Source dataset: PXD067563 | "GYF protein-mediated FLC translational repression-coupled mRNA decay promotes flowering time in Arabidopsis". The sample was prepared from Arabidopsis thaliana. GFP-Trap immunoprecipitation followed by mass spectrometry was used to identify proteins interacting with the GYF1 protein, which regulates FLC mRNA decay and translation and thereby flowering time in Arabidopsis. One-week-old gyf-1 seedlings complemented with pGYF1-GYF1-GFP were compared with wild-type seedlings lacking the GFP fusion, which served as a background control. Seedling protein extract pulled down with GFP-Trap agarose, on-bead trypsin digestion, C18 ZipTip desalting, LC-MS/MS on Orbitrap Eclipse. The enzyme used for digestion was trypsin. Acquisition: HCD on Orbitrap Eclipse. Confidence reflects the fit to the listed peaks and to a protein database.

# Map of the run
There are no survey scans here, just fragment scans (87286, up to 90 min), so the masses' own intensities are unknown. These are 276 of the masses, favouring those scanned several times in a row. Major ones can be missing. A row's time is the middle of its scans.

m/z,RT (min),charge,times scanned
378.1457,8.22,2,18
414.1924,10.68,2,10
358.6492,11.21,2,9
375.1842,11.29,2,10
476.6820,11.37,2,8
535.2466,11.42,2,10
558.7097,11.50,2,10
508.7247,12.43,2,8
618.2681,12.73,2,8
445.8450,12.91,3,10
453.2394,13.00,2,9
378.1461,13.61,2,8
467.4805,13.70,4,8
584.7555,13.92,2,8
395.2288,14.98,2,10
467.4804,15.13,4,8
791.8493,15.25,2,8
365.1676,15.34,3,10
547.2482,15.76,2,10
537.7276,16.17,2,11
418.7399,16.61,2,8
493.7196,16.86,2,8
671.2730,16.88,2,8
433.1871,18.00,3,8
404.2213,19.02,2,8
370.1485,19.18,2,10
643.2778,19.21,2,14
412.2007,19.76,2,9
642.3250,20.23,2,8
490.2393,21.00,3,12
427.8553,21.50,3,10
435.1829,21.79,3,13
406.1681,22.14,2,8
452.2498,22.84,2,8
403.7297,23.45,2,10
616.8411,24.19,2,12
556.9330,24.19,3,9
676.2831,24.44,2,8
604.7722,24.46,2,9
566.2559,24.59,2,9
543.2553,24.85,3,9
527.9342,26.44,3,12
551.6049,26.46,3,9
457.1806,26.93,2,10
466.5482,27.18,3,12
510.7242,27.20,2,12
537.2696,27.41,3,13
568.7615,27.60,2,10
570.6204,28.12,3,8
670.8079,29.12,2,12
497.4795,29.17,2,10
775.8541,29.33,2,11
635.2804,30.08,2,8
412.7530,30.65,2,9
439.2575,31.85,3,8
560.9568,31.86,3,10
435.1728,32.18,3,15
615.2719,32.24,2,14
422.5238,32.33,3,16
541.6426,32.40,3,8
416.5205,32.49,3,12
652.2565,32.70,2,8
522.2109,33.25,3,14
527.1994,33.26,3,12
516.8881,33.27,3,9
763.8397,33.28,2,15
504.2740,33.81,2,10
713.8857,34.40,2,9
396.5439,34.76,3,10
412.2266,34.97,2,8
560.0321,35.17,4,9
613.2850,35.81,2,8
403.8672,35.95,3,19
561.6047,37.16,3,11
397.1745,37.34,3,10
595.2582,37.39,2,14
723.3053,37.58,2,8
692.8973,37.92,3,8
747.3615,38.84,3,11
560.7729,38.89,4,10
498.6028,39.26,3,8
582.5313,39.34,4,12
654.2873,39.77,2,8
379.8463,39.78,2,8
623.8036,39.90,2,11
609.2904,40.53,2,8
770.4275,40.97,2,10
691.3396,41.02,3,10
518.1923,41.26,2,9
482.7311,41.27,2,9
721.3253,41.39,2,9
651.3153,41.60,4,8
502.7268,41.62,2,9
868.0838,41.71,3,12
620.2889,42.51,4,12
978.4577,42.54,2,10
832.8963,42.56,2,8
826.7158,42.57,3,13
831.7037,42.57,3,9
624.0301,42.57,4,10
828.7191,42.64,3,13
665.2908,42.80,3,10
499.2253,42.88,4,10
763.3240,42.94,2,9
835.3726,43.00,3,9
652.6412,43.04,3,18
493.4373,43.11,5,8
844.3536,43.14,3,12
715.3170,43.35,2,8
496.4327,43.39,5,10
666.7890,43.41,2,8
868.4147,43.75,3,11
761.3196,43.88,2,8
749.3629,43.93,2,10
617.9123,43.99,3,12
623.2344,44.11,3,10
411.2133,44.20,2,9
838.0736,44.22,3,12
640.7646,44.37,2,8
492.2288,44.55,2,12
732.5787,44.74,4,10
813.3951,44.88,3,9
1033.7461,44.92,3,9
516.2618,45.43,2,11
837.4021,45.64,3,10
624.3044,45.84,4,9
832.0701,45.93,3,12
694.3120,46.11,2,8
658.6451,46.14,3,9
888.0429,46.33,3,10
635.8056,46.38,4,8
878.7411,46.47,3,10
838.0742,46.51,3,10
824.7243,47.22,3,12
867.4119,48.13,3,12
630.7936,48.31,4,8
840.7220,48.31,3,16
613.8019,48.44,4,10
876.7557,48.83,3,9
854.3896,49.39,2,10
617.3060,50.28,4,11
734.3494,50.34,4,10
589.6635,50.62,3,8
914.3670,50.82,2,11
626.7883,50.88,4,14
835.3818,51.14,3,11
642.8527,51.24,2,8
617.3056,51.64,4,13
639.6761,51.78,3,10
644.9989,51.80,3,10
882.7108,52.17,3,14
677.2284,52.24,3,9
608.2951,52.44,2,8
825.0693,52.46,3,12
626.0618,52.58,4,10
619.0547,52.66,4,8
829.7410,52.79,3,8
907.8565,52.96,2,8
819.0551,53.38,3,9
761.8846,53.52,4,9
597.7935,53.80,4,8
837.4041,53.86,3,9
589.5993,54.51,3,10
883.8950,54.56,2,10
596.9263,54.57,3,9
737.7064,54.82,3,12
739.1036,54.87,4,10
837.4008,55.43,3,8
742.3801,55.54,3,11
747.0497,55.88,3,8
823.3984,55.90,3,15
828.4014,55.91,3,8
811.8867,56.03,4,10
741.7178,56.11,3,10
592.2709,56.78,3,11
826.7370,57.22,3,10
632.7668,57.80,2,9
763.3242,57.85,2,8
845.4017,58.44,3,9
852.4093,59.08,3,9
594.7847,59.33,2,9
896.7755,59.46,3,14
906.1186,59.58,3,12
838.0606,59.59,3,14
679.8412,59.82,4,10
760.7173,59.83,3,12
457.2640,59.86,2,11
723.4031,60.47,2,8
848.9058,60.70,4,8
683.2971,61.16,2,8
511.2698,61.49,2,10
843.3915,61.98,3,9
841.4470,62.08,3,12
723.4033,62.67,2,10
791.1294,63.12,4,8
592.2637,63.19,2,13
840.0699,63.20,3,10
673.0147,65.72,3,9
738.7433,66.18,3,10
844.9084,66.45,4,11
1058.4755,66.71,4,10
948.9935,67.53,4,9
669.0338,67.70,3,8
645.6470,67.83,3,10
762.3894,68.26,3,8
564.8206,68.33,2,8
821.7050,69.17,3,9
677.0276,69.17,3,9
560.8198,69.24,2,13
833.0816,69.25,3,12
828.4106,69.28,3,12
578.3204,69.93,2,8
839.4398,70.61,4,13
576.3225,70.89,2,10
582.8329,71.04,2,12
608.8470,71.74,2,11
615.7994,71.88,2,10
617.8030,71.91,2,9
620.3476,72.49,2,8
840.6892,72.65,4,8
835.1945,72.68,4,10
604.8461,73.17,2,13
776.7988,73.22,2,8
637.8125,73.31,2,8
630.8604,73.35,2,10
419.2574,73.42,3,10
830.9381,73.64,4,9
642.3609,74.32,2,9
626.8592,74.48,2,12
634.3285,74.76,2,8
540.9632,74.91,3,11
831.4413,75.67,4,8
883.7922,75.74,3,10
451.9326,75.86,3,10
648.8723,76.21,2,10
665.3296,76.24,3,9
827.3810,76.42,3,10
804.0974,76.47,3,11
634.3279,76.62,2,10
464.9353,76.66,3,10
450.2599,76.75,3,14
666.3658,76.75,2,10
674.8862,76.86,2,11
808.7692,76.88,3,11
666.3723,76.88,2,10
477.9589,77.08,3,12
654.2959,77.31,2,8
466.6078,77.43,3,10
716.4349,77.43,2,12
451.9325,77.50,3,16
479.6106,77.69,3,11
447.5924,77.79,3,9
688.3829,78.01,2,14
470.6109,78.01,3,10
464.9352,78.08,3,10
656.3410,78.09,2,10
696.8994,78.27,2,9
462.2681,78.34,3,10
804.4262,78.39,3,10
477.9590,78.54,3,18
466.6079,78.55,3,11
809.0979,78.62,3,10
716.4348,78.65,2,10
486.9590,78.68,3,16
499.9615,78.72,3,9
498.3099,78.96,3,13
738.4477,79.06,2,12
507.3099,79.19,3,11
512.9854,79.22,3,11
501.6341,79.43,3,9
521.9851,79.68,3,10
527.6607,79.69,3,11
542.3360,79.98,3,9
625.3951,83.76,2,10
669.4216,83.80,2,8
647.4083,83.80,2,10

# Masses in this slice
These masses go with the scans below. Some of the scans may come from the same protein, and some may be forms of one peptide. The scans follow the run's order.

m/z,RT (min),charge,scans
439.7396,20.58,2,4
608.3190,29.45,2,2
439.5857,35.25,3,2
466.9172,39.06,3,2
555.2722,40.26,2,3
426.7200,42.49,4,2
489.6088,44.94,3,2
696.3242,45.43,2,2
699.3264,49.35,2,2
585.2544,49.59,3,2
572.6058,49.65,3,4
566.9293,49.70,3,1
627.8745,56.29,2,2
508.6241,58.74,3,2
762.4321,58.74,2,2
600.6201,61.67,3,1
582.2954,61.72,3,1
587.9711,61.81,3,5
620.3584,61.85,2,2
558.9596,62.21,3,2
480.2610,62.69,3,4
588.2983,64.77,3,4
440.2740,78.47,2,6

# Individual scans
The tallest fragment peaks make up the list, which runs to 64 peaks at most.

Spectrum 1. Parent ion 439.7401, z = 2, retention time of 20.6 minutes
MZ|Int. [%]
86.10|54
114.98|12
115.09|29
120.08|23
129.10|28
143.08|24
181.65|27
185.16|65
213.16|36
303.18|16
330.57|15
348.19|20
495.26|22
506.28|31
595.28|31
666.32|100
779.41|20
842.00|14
Assigned peaks:
303.18	y3
595.28	y5
666.32	y6
779.41	y7
213.16	b2
185.16	a2
86.10	imm(L/I)
Proposed peptide: VLAYEAGR (prob. 99%)

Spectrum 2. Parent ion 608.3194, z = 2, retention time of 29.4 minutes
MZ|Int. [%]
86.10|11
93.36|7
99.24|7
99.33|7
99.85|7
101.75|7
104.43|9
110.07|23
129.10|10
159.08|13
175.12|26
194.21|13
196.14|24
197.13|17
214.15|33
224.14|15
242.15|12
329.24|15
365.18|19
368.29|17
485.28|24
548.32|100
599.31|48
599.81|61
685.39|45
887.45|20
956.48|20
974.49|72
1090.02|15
Assigned peaks:
175.12	y1
548.32	y4
685.39	y5
887.45	y7
974.49	y8
242.15	b2
956.48	y8-H2O
224.14	b2-H2O
214.15	a2
599.31	precursor-H2O^2
599.81	precursor-NH3^2
159.08	internal-SA
86.10	imm(L/I)
110.07	imm(H)
Proposed peptide: QLSAMHPIYR (prob. 99%)

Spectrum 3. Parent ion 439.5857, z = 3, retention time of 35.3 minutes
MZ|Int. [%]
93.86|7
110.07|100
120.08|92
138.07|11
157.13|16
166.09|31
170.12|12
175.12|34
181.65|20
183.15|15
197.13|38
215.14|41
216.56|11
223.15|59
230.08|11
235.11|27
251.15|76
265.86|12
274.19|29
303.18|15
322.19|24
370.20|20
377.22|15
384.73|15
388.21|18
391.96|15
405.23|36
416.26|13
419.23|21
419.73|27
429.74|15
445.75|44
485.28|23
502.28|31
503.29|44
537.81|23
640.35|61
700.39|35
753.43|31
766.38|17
Assigned peaks:
175.12	y1
303.18	y3
416.26	y4
503.29	y5
640.35	y6
753.43	y7
377.22	y7^2
445.75	y8^2
502.28	y9^2
537.81	y10^2
485.28	y5-H2O
215.14	a2
223.15	internal-IH-CO
251.15	internal-IH
322.19	internal-AIH
388.21	internal-HLH
110.07	imm(H)
Proposed peptide: EIAIHLHSLGAR (prob. 99%)

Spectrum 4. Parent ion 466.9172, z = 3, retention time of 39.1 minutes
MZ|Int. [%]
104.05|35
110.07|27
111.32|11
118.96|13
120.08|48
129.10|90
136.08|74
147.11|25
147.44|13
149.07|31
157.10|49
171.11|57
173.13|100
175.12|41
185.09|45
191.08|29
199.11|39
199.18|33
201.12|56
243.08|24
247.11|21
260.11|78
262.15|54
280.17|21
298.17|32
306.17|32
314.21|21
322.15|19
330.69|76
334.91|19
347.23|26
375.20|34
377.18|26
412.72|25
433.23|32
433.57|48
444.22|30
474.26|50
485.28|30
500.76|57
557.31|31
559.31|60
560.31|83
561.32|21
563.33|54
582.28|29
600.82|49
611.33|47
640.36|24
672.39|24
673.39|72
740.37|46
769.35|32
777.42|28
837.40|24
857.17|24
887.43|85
Assigned peaks:
147.11	y1
375.20	y3
474.26	y4
611.33	y5
306.17	y5^2
740.37	y6
887.43	y7
444.22	y7^2
500.76	y8^2
557.31	y9^2
600.82	y10^2
433.23	y11^3
199.11	b2
129.10	y1-H2O
640.36	y11-H2O^2
171.11	a2
280.17	internal-PSL-H2O
298.17	internal-PSL
314.21	internal-SLI
110.07	imm(H)
120.08	imm(F)
433.57	y11^3+i
Proposed peptide: TPSLIFEHVNNK (prob. 99%)

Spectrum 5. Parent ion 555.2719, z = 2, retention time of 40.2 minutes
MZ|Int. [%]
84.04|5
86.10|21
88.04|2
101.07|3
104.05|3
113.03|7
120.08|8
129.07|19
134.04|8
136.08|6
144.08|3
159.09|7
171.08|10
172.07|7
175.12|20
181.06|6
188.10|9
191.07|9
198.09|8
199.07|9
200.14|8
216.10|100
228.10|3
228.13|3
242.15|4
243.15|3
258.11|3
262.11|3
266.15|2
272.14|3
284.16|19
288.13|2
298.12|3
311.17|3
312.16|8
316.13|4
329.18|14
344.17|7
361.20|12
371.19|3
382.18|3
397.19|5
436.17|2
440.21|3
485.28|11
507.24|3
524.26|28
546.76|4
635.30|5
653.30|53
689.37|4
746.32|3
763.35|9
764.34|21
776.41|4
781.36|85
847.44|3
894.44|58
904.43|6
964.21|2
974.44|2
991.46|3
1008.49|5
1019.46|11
Assigned peaks:
175.12	y1
361.20	y2
524.26	y3
653.30	y4
781.36	y5
894.44	y6
1008.49	y7
216.10	b2
329.18	b3
344.17	y2-NH3
507.24	y3-NH3
635.30	y4-H2O
763.35	y5-H2O
764.34	y5-NH3
382.18	y5-H2O^2
991.46	y7-NH3
198.09	b2-H2O
199.07	b2-NH3
311.17	b3-H2O
312.16	b3-NH3
440.21	b4-NH3
188.10	a2
546.76	precursor-NH3^2
200.14	internal-NI-CO
228.13	internal-NI
242.15	internal-IQ
258.11	internal-QE
371.19	internal-IQE
84.04	imm(E-H2O)
86.10	imm(L/I)
101.07	imm(Q)
136.08	imm(Y)
159.09	imm(W)
Proposed peptide: TNIQEYWR (prob. 99%)

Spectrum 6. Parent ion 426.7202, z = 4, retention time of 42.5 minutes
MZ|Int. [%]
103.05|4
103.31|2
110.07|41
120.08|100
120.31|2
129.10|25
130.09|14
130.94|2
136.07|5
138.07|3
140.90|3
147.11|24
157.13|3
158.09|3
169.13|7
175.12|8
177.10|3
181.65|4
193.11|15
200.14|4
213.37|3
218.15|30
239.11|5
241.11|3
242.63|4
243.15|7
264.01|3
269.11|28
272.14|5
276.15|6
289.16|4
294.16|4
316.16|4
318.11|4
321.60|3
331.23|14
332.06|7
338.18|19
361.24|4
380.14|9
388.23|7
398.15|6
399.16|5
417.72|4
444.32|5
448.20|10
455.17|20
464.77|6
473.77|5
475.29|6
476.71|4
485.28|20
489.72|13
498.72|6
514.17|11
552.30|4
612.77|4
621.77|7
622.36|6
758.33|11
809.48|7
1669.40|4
Assigned peaks:
147.11	y1
218.15	y2
331.23	y3
444.32	y4
809.48	y7
473.77	y8^2
269.11	b2
398.15	b3
455.17	b4
758.33	b7
448.20	b8^2
498.72	b9^2
129.10	y1-H2O
130.09	y1-NH3
200.14	y2-H2O
464.77	y8-H2O^2
380.14	b3-H2O
489.72	b9-H2O^2
621.77	b11-H2O^2
241.11	a2
239.11	internal-HT
294.16	internal-GVH
318.11	internal-MEG
338.18	internal-VHT
110.07	imm(H)
120.08	imm(F)
136.07	imm(Y)
Proposed peptide: HMEGFGVHTYTLIAK (prob. 99%)

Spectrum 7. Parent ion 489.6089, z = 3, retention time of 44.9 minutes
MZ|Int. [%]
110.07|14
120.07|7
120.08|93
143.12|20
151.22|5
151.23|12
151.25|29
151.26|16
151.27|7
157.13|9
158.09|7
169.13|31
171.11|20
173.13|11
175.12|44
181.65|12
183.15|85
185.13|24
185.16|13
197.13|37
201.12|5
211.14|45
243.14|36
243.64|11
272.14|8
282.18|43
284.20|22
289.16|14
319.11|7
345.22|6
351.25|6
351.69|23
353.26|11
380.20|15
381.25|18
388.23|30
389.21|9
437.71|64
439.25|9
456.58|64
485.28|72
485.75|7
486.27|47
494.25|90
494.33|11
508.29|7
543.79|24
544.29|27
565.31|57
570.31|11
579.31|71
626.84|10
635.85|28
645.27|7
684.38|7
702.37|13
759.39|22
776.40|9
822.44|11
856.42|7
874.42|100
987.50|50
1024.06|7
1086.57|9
Assigned peaks:
175.12	y1
345.22	y3
508.29	y4
565.31	y5
702.37	y6
351.69	y6^2
759.39	y7
380.20	y7^2
874.42	y8
437.71	y8^2
987.50	y9
494.25	y9^2
1086.57	y10
543.79	y10^2
579.31	y11^2
635.85	y12^2
684.38	y13^2
456.58	y13^3
197.13	b2
381.25	b4
158.09	y1-NH3
169.13	a2
353.26	a4
143.12	internal-AV-CO
157.13	internal-LA-CO
171.11	internal-AV
183.15	internal-PL-CO
185.13	internal-LA
211.14	internal-PL
282.18	internal-PLA
284.20	internal-LAV
494.33	internal-PLAVL
110.07	imm(H)
544.29	y10^2+i
Proposed peptide: VPLAVLN(deam)GHGYAVR (prob. 99%)

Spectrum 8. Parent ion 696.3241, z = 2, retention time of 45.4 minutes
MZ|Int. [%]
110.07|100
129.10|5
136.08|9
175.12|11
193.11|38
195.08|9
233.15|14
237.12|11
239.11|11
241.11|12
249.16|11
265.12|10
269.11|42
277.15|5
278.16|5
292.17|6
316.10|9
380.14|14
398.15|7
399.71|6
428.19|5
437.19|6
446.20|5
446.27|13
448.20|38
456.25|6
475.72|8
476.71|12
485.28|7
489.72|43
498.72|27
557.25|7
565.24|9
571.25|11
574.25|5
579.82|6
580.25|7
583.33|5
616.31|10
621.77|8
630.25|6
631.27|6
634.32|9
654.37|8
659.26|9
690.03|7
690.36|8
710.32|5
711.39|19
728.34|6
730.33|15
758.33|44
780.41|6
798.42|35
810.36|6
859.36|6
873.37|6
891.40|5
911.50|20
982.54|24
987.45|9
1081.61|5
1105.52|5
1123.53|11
Relative to scan 6, this peptide measures about 312.22 Da lighter. Recurring here: that scan's b2, b3, b7, b8^2 and b9^2.
Assigned peaks:
233.15	y2
634.32	y5
269.11	b2
398.15	b3
659.26	b6
758.33	b7
448.20	b8^2
498.72	b9^2
580.25	b10^2
616.31	y5-H2O
380.14	b3-H2O
489.72	b9-H2O^2
571.25	b10-H2O^2
621.77	b11-H2O^2
241.11	a2
730.33	a7
237.12	internal-TY-CO
239.11	internal-HT
265.12	internal-TY
110.07	imm(H)
136.08	imm(Y)
Proposed peptide: HMEGFGVHTYTL (prob. 99%)

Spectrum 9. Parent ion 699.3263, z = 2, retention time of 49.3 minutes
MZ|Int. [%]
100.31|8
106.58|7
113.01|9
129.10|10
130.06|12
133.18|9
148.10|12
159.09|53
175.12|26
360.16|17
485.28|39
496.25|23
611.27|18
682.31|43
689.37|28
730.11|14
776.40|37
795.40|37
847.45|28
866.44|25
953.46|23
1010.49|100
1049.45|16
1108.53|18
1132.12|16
Assigned peaks:
175.12	y1
496.25	y4
611.27	y5
682.31	y6
795.40	y7
866.44	y8
953.46	y9
1010.49	y10
159.09	imm(W)
Proposed peptide: SGGWGSALADAYSR (prob. 99%)

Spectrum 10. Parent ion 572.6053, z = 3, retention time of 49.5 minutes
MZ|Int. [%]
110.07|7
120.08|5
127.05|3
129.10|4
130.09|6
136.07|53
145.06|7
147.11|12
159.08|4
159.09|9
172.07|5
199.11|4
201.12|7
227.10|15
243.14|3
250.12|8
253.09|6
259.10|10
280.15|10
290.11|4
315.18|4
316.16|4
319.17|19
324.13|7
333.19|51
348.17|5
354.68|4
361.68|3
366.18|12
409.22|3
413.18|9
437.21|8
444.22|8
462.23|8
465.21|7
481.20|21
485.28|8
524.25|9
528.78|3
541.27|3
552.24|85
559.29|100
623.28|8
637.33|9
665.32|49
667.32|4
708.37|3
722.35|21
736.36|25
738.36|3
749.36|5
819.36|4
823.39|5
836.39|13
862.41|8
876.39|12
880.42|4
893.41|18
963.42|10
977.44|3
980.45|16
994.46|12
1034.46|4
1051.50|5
Assigned peaks:
147.11	y1
333.19	y2
462.23	y3
559.29	y4
280.15	y4^2
722.35	y5
361.68	y5^2
836.39	y6
893.41	y7
980.45	y8
366.18	b3
481.20	b4
552.24	b5
665.32	b6
736.36	b7
823.39	b8
880.42	b9
994.46	b10
129.10	y1-H2O
130.09	y1-NH3
315.18	y2-H2O
316.16	y2-NH3
444.22	y3-H2O
541.27	y4-H2O
819.36	y6-NH3
876.39	y7-NH3
963.42	y8-NH3
1034.46	y9-NH3
348.17	b3-H2O
862.41	b9-H2O
201.12	a2
524.25	a5
637.33	a6
708.37	a7
127.05	internal-SG-H2O
145.06	internal-SG
159.08	internal-AS
172.07	internal-GN
199.11	internal-PE-CO
227.10	internal-PE
253.09	internal-HD
259.10	internal-SGN
324.13	internal-HDA
413.18	internal-PEW
437.21	internal-LHDA
110.07	imm(H)
136.07	imm(Y)
159.09	imm(W)
Proposed peptide: DLHDAIASGNYPEWK (prob. 99%)

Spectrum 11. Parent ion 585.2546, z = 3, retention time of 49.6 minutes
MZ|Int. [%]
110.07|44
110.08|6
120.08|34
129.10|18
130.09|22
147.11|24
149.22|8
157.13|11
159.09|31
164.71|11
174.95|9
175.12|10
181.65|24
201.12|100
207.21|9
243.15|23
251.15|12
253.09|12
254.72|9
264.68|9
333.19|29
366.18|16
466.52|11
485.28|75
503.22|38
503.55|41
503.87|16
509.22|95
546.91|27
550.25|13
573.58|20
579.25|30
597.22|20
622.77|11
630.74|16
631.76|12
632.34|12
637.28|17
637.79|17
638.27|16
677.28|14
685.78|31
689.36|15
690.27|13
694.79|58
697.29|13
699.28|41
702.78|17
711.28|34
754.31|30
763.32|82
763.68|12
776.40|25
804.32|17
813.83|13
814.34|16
Assigned peaks:
147.11	y1
333.19	y2
637.28	y11^2
694.79	y12^2
763.32	y13^2
509.22	y13^3
546.91	y14^3
366.18	b3
711.28	b13^2
804.32	b14^2
129.10	y1-H2O
130.09	y1-NH3
685.78	y12-H2O^2
754.31	y13-H2O^2
702.78	b13-NH3^2
201.12	a2
579.25	precursor-H2O^3
251.15	internal-LH
253.09	internal-HD
110.07	imm(H)
159.09	imm(W)
Proposed peptide: DLHDAIASGNYPEWK with a calcium ion in place of two protons (+37.947 Da); the site is not settled (prob. 40%); else none of these (prob. 60%)

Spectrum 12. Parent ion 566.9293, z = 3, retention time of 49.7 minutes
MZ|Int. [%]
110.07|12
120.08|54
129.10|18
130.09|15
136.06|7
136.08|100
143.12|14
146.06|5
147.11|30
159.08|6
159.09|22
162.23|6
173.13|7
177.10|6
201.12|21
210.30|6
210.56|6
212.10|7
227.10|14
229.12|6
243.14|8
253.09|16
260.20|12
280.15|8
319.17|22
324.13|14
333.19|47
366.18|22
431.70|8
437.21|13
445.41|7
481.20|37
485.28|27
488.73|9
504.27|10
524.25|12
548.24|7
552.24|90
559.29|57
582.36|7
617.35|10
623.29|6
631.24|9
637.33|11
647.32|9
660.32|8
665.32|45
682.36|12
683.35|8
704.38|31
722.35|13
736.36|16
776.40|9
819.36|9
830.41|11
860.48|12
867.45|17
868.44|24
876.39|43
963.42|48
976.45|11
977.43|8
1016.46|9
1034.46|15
Against scan 10, this peptide measures about 17.03 Da lighter. Recurring here: scan 10's b5, b6, b7, y1, y2, y4, y4^2 and y5. Shifted by that mass: scan 10's b10 to 977.43, y6 to 819.36, y7 to 876.39, y8 to 963.42.
Assigned peaks:
147.11	y1
333.19	y2
559.29	y4
280.15	y4^2
722.35	y5
819.36	y6
876.39	y7
963.42	y8
1034.46	y9
229.12	b2
366.18	b3
481.20	b4
552.24	b5
665.32	b6
736.36	b7
977.43	b10
129.10	y1-H2O
130.09	y1-NH3
647.32	b6-H2O
431.70	b9-H2O^2
201.12	a2
524.25	a5
637.33	a6
159.08	internal-AS
227.10	internal-PE
253.09	internal-HD
324.13	internal-HDA
437.21	internal-LHDA
110.07	imm(H)
136.08	imm(Y)
159.09	imm(W)
Proposed peptide: DLHDAIASGN(-nh3)YPEWK (prob. 75%); else none of these (prob. 25%)

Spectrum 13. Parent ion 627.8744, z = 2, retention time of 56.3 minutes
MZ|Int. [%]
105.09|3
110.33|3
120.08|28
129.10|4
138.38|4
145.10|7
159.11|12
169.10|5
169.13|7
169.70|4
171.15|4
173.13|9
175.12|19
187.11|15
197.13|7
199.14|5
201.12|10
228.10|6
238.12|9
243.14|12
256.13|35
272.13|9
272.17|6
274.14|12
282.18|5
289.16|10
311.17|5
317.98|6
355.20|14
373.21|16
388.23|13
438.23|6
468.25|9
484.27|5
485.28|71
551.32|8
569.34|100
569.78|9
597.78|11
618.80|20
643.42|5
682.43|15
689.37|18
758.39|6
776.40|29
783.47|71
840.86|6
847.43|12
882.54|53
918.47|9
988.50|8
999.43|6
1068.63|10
Assigned peaks:
175.12	y1
272.17	y2
569.34	y5
682.43	y6
882.54	y8
1068.63	y10
187.11	b2
274.14	b3
373.21	b4
783.47	b8
169.10	b2-H2O
256.13	b3-H2O
355.20	b4-H2O
159.11	a2
171.15	internal-VV-CO
173.13	internal-VT-CO
199.14	internal-VV
201.12	internal-VT
Proposed peptide: VSSVVTLPSLPR (prob. 99%)

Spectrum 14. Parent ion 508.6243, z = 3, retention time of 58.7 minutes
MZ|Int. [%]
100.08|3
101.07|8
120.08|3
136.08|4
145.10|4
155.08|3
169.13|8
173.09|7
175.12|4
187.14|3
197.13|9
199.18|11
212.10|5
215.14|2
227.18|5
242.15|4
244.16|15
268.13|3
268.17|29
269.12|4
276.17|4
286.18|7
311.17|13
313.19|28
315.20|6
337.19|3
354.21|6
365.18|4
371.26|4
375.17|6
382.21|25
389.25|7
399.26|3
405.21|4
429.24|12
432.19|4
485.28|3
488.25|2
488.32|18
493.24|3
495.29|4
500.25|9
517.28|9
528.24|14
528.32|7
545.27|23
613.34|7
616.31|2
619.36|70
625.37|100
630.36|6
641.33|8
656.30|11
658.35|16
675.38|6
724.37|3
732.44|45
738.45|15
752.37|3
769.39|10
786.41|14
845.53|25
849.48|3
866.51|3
Assigned peaks:
244.16	y2
315.20	y3
429.24	y4
528.32	y5
625.37	y6
313.19	y6^2
738.45	y7
866.51	y8
268.17	b3
382.21	b4
545.27	b5
658.35	b6
786.41	b7
849.48	y8-NH3
365.18	b4-NH3
528.24	b5-NH3
641.33	b6-NH3
769.39	b7-NH3
354.21	a4
517.28	a5
630.36	a6
155.08	internal-GP
169.13	internal-PV-CO
197.13	internal-PV
212.10	internal-PN
242.15	internal-LQ
269.12	internal-GPN
311.17	internal-PVN
375.17	internal-PNY
405.21	internal-YLQ
432.19	internal-GPNY
488.25	internal-PNYL
616.31	internal-PNYLQ
101.07	imm(Q)
136.08	imm(Y)
Proposed peptide: LGPNYLQLPVNAPK (prob. 99%)
Likely co-fragmented peptide: ATLIMVLTR [z=2] - b2 173.09, y1 175.12, y2 276.17, b3 286.18, y3 389.25, b4 399.26, y4 488.32, y5 619.36, y6 732.44, y7 845.53

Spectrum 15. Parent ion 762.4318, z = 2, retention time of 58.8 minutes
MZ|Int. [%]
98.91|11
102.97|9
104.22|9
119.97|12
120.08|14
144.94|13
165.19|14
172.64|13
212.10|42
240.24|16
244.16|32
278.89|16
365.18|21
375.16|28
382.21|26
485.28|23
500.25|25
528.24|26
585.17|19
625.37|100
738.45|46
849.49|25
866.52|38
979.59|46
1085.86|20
Same neutral mass as scan 14, in a different charge state and at about the same time. The peaks in common include that scan's b4, y2, y6, y7 and y8.
Assigned peaks:
244.16	y2
625.37	y6
738.45	y7
866.52	y8
979.59	y9
382.21	b4
849.49	y8-NH3
365.18	b4-NH3
528.24	b5-NH3
212.10	internal-PN
375.16	internal-PNY
Proposed peptide: LGPNYLQLPVNAPK (prob. 90%)

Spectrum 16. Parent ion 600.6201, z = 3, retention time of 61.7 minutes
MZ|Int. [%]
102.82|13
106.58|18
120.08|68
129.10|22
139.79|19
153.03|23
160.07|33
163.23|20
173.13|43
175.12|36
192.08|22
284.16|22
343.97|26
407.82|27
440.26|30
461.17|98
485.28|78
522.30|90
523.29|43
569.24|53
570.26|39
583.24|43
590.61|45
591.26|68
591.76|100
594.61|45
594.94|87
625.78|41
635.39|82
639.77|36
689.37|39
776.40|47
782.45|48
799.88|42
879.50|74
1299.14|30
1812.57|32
Assigned peaks:
175.12	y1
522.30	y4
635.39	y5
782.45	y6
879.50	y7
440.26	y7^2
799.88	y12^2
461.17	b7^2
583.24	b9^2
639.77	b10^2
594.61	precursor-H2O^3
594.94	precursor-NH3^3
120.08	imm(F)
Proposed peptide: SNYNFEKPFLYLAR, carrying a calcium ion in place of two protons (+37.947 Da) at an undetermined site (prob. 40%); else none of these (prob. 60%)

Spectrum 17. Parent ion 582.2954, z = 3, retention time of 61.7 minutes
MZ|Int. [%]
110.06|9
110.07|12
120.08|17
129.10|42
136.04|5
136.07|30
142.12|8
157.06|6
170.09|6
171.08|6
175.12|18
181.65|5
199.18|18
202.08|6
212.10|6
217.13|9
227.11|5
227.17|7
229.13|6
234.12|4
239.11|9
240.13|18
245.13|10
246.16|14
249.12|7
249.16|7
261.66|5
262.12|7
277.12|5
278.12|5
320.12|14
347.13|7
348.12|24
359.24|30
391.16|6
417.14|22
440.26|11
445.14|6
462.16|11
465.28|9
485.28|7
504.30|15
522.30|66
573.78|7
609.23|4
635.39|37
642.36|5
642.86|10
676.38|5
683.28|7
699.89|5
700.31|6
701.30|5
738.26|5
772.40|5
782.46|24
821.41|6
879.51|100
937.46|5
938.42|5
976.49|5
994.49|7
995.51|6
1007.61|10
Assigned peaks:
175.12	y1
246.16	y2
359.24	y3
522.30	y4
261.66	y4^2
635.39	y5
782.46	y6
879.51	y7
440.26	y7^2
1007.61	y8
504.30	y8^2
642.36	y10^2
772.40	y12^2
202.08	b2
462.16	b4
609.23	b5
229.13	y2-NH3
347.13	b3-H2O
348.12	b3-NH3
445.14	b4-NH3
217.13	internal-PF-CO
245.13	internal-PF
249.12	internal-FE-CO
277.12	internal-FE
278.12	internal-NY
120.08	imm(F)
136.07	imm(Y)
Proposed peptide: SNYN(-nh3)FEKPFLYLAR (prob. 70%); else none of these (prob. 30%)

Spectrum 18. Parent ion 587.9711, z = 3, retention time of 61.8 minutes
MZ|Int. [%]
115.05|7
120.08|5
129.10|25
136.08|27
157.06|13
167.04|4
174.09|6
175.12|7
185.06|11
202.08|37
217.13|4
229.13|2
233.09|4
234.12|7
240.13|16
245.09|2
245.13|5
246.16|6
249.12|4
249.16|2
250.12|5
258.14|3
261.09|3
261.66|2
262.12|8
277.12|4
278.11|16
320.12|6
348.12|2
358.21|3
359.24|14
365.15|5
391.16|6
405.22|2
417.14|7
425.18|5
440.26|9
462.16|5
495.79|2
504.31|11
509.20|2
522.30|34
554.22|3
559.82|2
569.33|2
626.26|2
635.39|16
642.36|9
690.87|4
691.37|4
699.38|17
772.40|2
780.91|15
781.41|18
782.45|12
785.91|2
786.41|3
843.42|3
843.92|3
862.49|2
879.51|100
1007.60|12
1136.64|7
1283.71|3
Assigned peaks:
175.12	y1
246.16	y2
359.24	y3
522.30	y4
261.66	y4^2
635.39	y5
782.45	y6
879.51	y7
440.26	y7^2
1007.60	y8
504.31	y8^2
1136.64	y9
1283.71	y10
642.36	y10^2
699.38	y11^2
780.91	y12^2
202.08	b2
365.15	b3
626.26	b5
229.13	y2-NH3
862.49	y7-NH3
495.79	y8-NH3^2
559.82	y9-H2O^2
690.87	y11-NH3^2
772.40	y12-NH3^2
185.06	b2-NH3
348.12	b3-NH3
462.16	b4-NH3
174.09	a2
217.13	internal-PF-CO
234.12	internal-NF-CO
240.13	internal-EK-H2O
245.13	internal-PF
249.12	internal-FE-CO
250.12	internal-NY-CO
258.14	internal-EK
262.12	internal-NF
277.12	internal-FE
278.11	internal-NY
358.21	internal-PFL
391.16	internal-NFE
405.22	internal-FEK
425.18	internal-YNF
554.22	internal-YNFE
120.08	imm(F)
136.08	imm(Y)
691.37	y11-NH3^2+i
781.41	y12^2+i
Proposed peptide: SNYNFEKPFLYLAR (prob. 99%)

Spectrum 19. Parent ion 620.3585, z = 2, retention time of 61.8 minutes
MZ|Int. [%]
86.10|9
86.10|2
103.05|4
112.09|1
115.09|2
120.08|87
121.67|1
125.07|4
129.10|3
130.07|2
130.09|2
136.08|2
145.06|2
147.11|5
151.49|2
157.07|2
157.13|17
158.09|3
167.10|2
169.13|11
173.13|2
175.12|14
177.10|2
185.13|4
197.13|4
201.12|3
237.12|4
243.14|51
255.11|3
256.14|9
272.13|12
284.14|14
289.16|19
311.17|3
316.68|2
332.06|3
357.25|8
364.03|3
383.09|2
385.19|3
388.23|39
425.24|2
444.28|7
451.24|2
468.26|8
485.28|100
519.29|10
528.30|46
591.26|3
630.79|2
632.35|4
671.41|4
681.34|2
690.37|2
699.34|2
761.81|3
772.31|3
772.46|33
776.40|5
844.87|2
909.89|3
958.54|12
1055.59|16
Assigned peaks:
147.11	y1
357.25	y3
444.28	y4
671.41	y6
772.46	y7
958.54	y8
1055.59	y9
528.30	y9^2
185.13	b2
468.26	b4
129.10	y1-H2O
130.09	y1-NH3
519.29	y9-H2O^2
157.13	a2
385.19	internal-PWT
699.34	internal-PWTNIS
86.10	imm(L/I)
Proposed peptide: AIPWTNISPLK (prob. 99%)

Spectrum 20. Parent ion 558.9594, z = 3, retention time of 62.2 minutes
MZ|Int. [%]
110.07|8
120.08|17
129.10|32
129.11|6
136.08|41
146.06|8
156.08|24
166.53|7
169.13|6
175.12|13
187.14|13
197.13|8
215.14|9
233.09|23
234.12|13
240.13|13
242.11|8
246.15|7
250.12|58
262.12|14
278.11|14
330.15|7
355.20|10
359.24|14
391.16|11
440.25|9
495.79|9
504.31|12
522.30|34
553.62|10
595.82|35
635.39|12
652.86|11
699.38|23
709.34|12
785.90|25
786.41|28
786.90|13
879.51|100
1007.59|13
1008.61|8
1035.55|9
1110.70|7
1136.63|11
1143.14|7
Against scan 18, this peptide measures about 87.04 Da lighter. The peaks in common include that scan's y4, y5, y7, y7^2, y8, y8^2, y9 and y11^2. Moved by the same mass: scan 18's b3 to 278.11 (b2 here).
Assigned peaks:
175.12	y1
246.15	y2
359.24	y3
522.30	y4
635.39	y5
879.51	y7
440.25	y7^2
1007.59	y8
504.31	y8^2
1136.63	y9
699.38	y11^2
278.11	b2
495.79	y8-NH3^2
250.12	a2
234.12	internal-NF-CO
262.12	internal-NF
355.20	internal-EKP
391.16	internal-NFE
120.08	imm(F)
136.08	imm(Y)
Proposed peptide: NYNFEKPFLYLAR (prob. 99%)

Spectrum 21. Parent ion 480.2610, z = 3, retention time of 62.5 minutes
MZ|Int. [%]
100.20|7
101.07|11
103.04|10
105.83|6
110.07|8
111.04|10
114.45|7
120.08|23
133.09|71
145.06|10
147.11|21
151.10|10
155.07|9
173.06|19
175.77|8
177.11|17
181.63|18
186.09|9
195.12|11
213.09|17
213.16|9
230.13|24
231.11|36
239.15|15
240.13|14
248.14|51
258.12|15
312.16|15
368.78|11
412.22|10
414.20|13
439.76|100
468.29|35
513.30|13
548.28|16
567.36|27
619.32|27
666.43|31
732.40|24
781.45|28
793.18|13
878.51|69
Assigned peaks:
147.11	y1
468.29	y4
567.36	y5
666.43	y6
781.45	y7
878.51	y8
439.76	y8^2
513.30	y9^2
173.06	b2
145.06	a2
213.09	internal-PD
312.16	internal-PDV
548.28	internal-PDVVH
619.32	internal-PDVVHA
101.07	imm(Q)
110.07	imm(H)
120.08	imm(F)
Proposed peptide: DGIQFPDVVHALK (prob. 99%)

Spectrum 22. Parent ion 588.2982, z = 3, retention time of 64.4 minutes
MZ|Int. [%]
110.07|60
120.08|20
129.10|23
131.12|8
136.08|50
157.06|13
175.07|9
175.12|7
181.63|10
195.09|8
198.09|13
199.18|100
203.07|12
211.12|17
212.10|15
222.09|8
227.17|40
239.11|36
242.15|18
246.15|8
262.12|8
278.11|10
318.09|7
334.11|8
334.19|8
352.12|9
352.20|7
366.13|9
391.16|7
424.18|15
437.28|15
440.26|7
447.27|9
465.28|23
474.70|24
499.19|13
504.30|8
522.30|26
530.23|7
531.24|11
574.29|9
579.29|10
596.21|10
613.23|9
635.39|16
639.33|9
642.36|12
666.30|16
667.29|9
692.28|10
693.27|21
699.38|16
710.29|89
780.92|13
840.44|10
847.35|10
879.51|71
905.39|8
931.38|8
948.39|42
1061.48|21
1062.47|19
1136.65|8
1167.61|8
Relative to scan 18, this peptide measures about 0.98 Da heavier. Recurring here: that scan's y5, y7, y7^2, y8^2, y9, y10^2, y11^2 and y12^2. Shifted by that mass: scan 18's b2 to 203.07, b3 to 366.13.
Assigned peaks:
175.12	y1
246.15	y2
522.30	y4
635.39	y5
879.51	y7
440.26	y7^2
504.30	y8^2
1136.65	y9
642.36	y10^2
699.38	y11^2
780.92	y12^2
203.07	b2
366.13	b3
175.07	a2
120.08	imm(F)
136.08	imm(Y)
Proposed peptide: SN(deam)YNFEKPFLYLAR (prob. 98%)

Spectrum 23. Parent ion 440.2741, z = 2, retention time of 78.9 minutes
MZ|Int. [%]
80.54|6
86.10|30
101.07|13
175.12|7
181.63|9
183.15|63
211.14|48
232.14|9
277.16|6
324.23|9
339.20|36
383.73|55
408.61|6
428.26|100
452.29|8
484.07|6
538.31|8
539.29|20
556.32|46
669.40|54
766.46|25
Assigned peaks:
175.12	y1
232.14	y2
428.26	y4
556.32	y5
669.40	y6
766.46	y7
383.73	y7^2
211.14	b2
324.23	b3
452.29	b4
539.29	y5-NH3
183.15	a2
339.20	internal-PLQ
86.10	imm(L/I)
101.07	imm(Q)
Proposed peptide: LPLQPVGR (prob. 99%)

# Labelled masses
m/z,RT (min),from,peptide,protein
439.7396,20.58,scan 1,VLAYEAGR,MOD1
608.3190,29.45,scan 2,QLSAMHPIYR,LOX2
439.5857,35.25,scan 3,EIAIHLHSLGAR,hypothetical protein (A0A7G2EWV0)
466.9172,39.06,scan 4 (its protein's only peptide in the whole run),TPSLIFEHVNNK,CKA4 (rests on one peptide)
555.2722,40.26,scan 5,TNIQEYWR,CAT3
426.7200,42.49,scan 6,HMEGFGVHTYTLIAK,CAT3
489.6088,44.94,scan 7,VPLAVLN(deam)GHGYAVR,PEX7
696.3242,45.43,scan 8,HMEGFGVHTYTL,CAT3
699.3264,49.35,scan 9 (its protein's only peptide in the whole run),SGGWGSALADAYSR,At5g62930 (rests on one peptide)
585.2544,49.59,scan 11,"DLHDAIASGNYPEWK, carrying a calcium ion in place of two protons (+37.947 Da) at an undetermined site (only a guess)","CAT3, if the peptide is right"
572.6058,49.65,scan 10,DLHDAIASGNYPEWK,CAT3
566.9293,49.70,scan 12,DLHDAIASGN(-nh3)YPEWK (uncertain),"CAT3, if the peptide is right"
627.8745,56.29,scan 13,VSSVVTLPSLPR,AAE17
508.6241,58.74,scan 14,LGPNYLQLPVNAPK,CAT3 (or a close relative)
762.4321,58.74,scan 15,LGPNYLQLPVNAPK,CAT3 (or a close relative)
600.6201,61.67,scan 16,SNYNFEKPFLYLAR with a calcium ion in place of two protons (+37.947 Da) (unlocalised) (only a guess),"RAN1 (or a close relative), if the peptide is right"
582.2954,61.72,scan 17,SNYN(-nh3)FEKPFLYLAR (uncertain),"RAN1 (or a close relative), if the peptide is right"
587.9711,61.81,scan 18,SNYNFEKPFLYLAR,RAN1 (or a close relative)
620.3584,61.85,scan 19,AIPWTNISPLK,AAE17
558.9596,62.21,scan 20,NYNFEKPFLYLAR,RAN1 (or a close relative)
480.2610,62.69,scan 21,DGIQFPDVVHALK,CAT3
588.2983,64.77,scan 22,SN(deam)YNFEKPFLYLAR,RAN1 (or a close relative)
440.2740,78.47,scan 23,LPLQPVGR,CAT3 (or a close relative)

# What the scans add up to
- Scans 5, 6, 8, 10, 14, 15, 21 and 23: 7 peptides of Catalase-3 (CAT3, Q42547). These scans cover residues 147-159, 164-171, 201-215, 254-268, 298-305 and 356-369 of its 492 residues. 2 of the peptides could also come from a close relative. Scans 11 and 12 may belong here too.
- Scans 13 and 19: 2 peptides of Probable acyl-activating enzyme 17, peroxisomal (AAE17, F4KBF3). These scans cover residues 366-376 and 686-697 of its 721 residues.
- Scans 18, 20 and 22: 2 peptides of GTP-binding nuclear protein Ran-1 (RAN1, P41916). These scans cover residues 156-169 of its 221 residues. Each could also come from a close relative. Scans 16 and 17 may belong here too.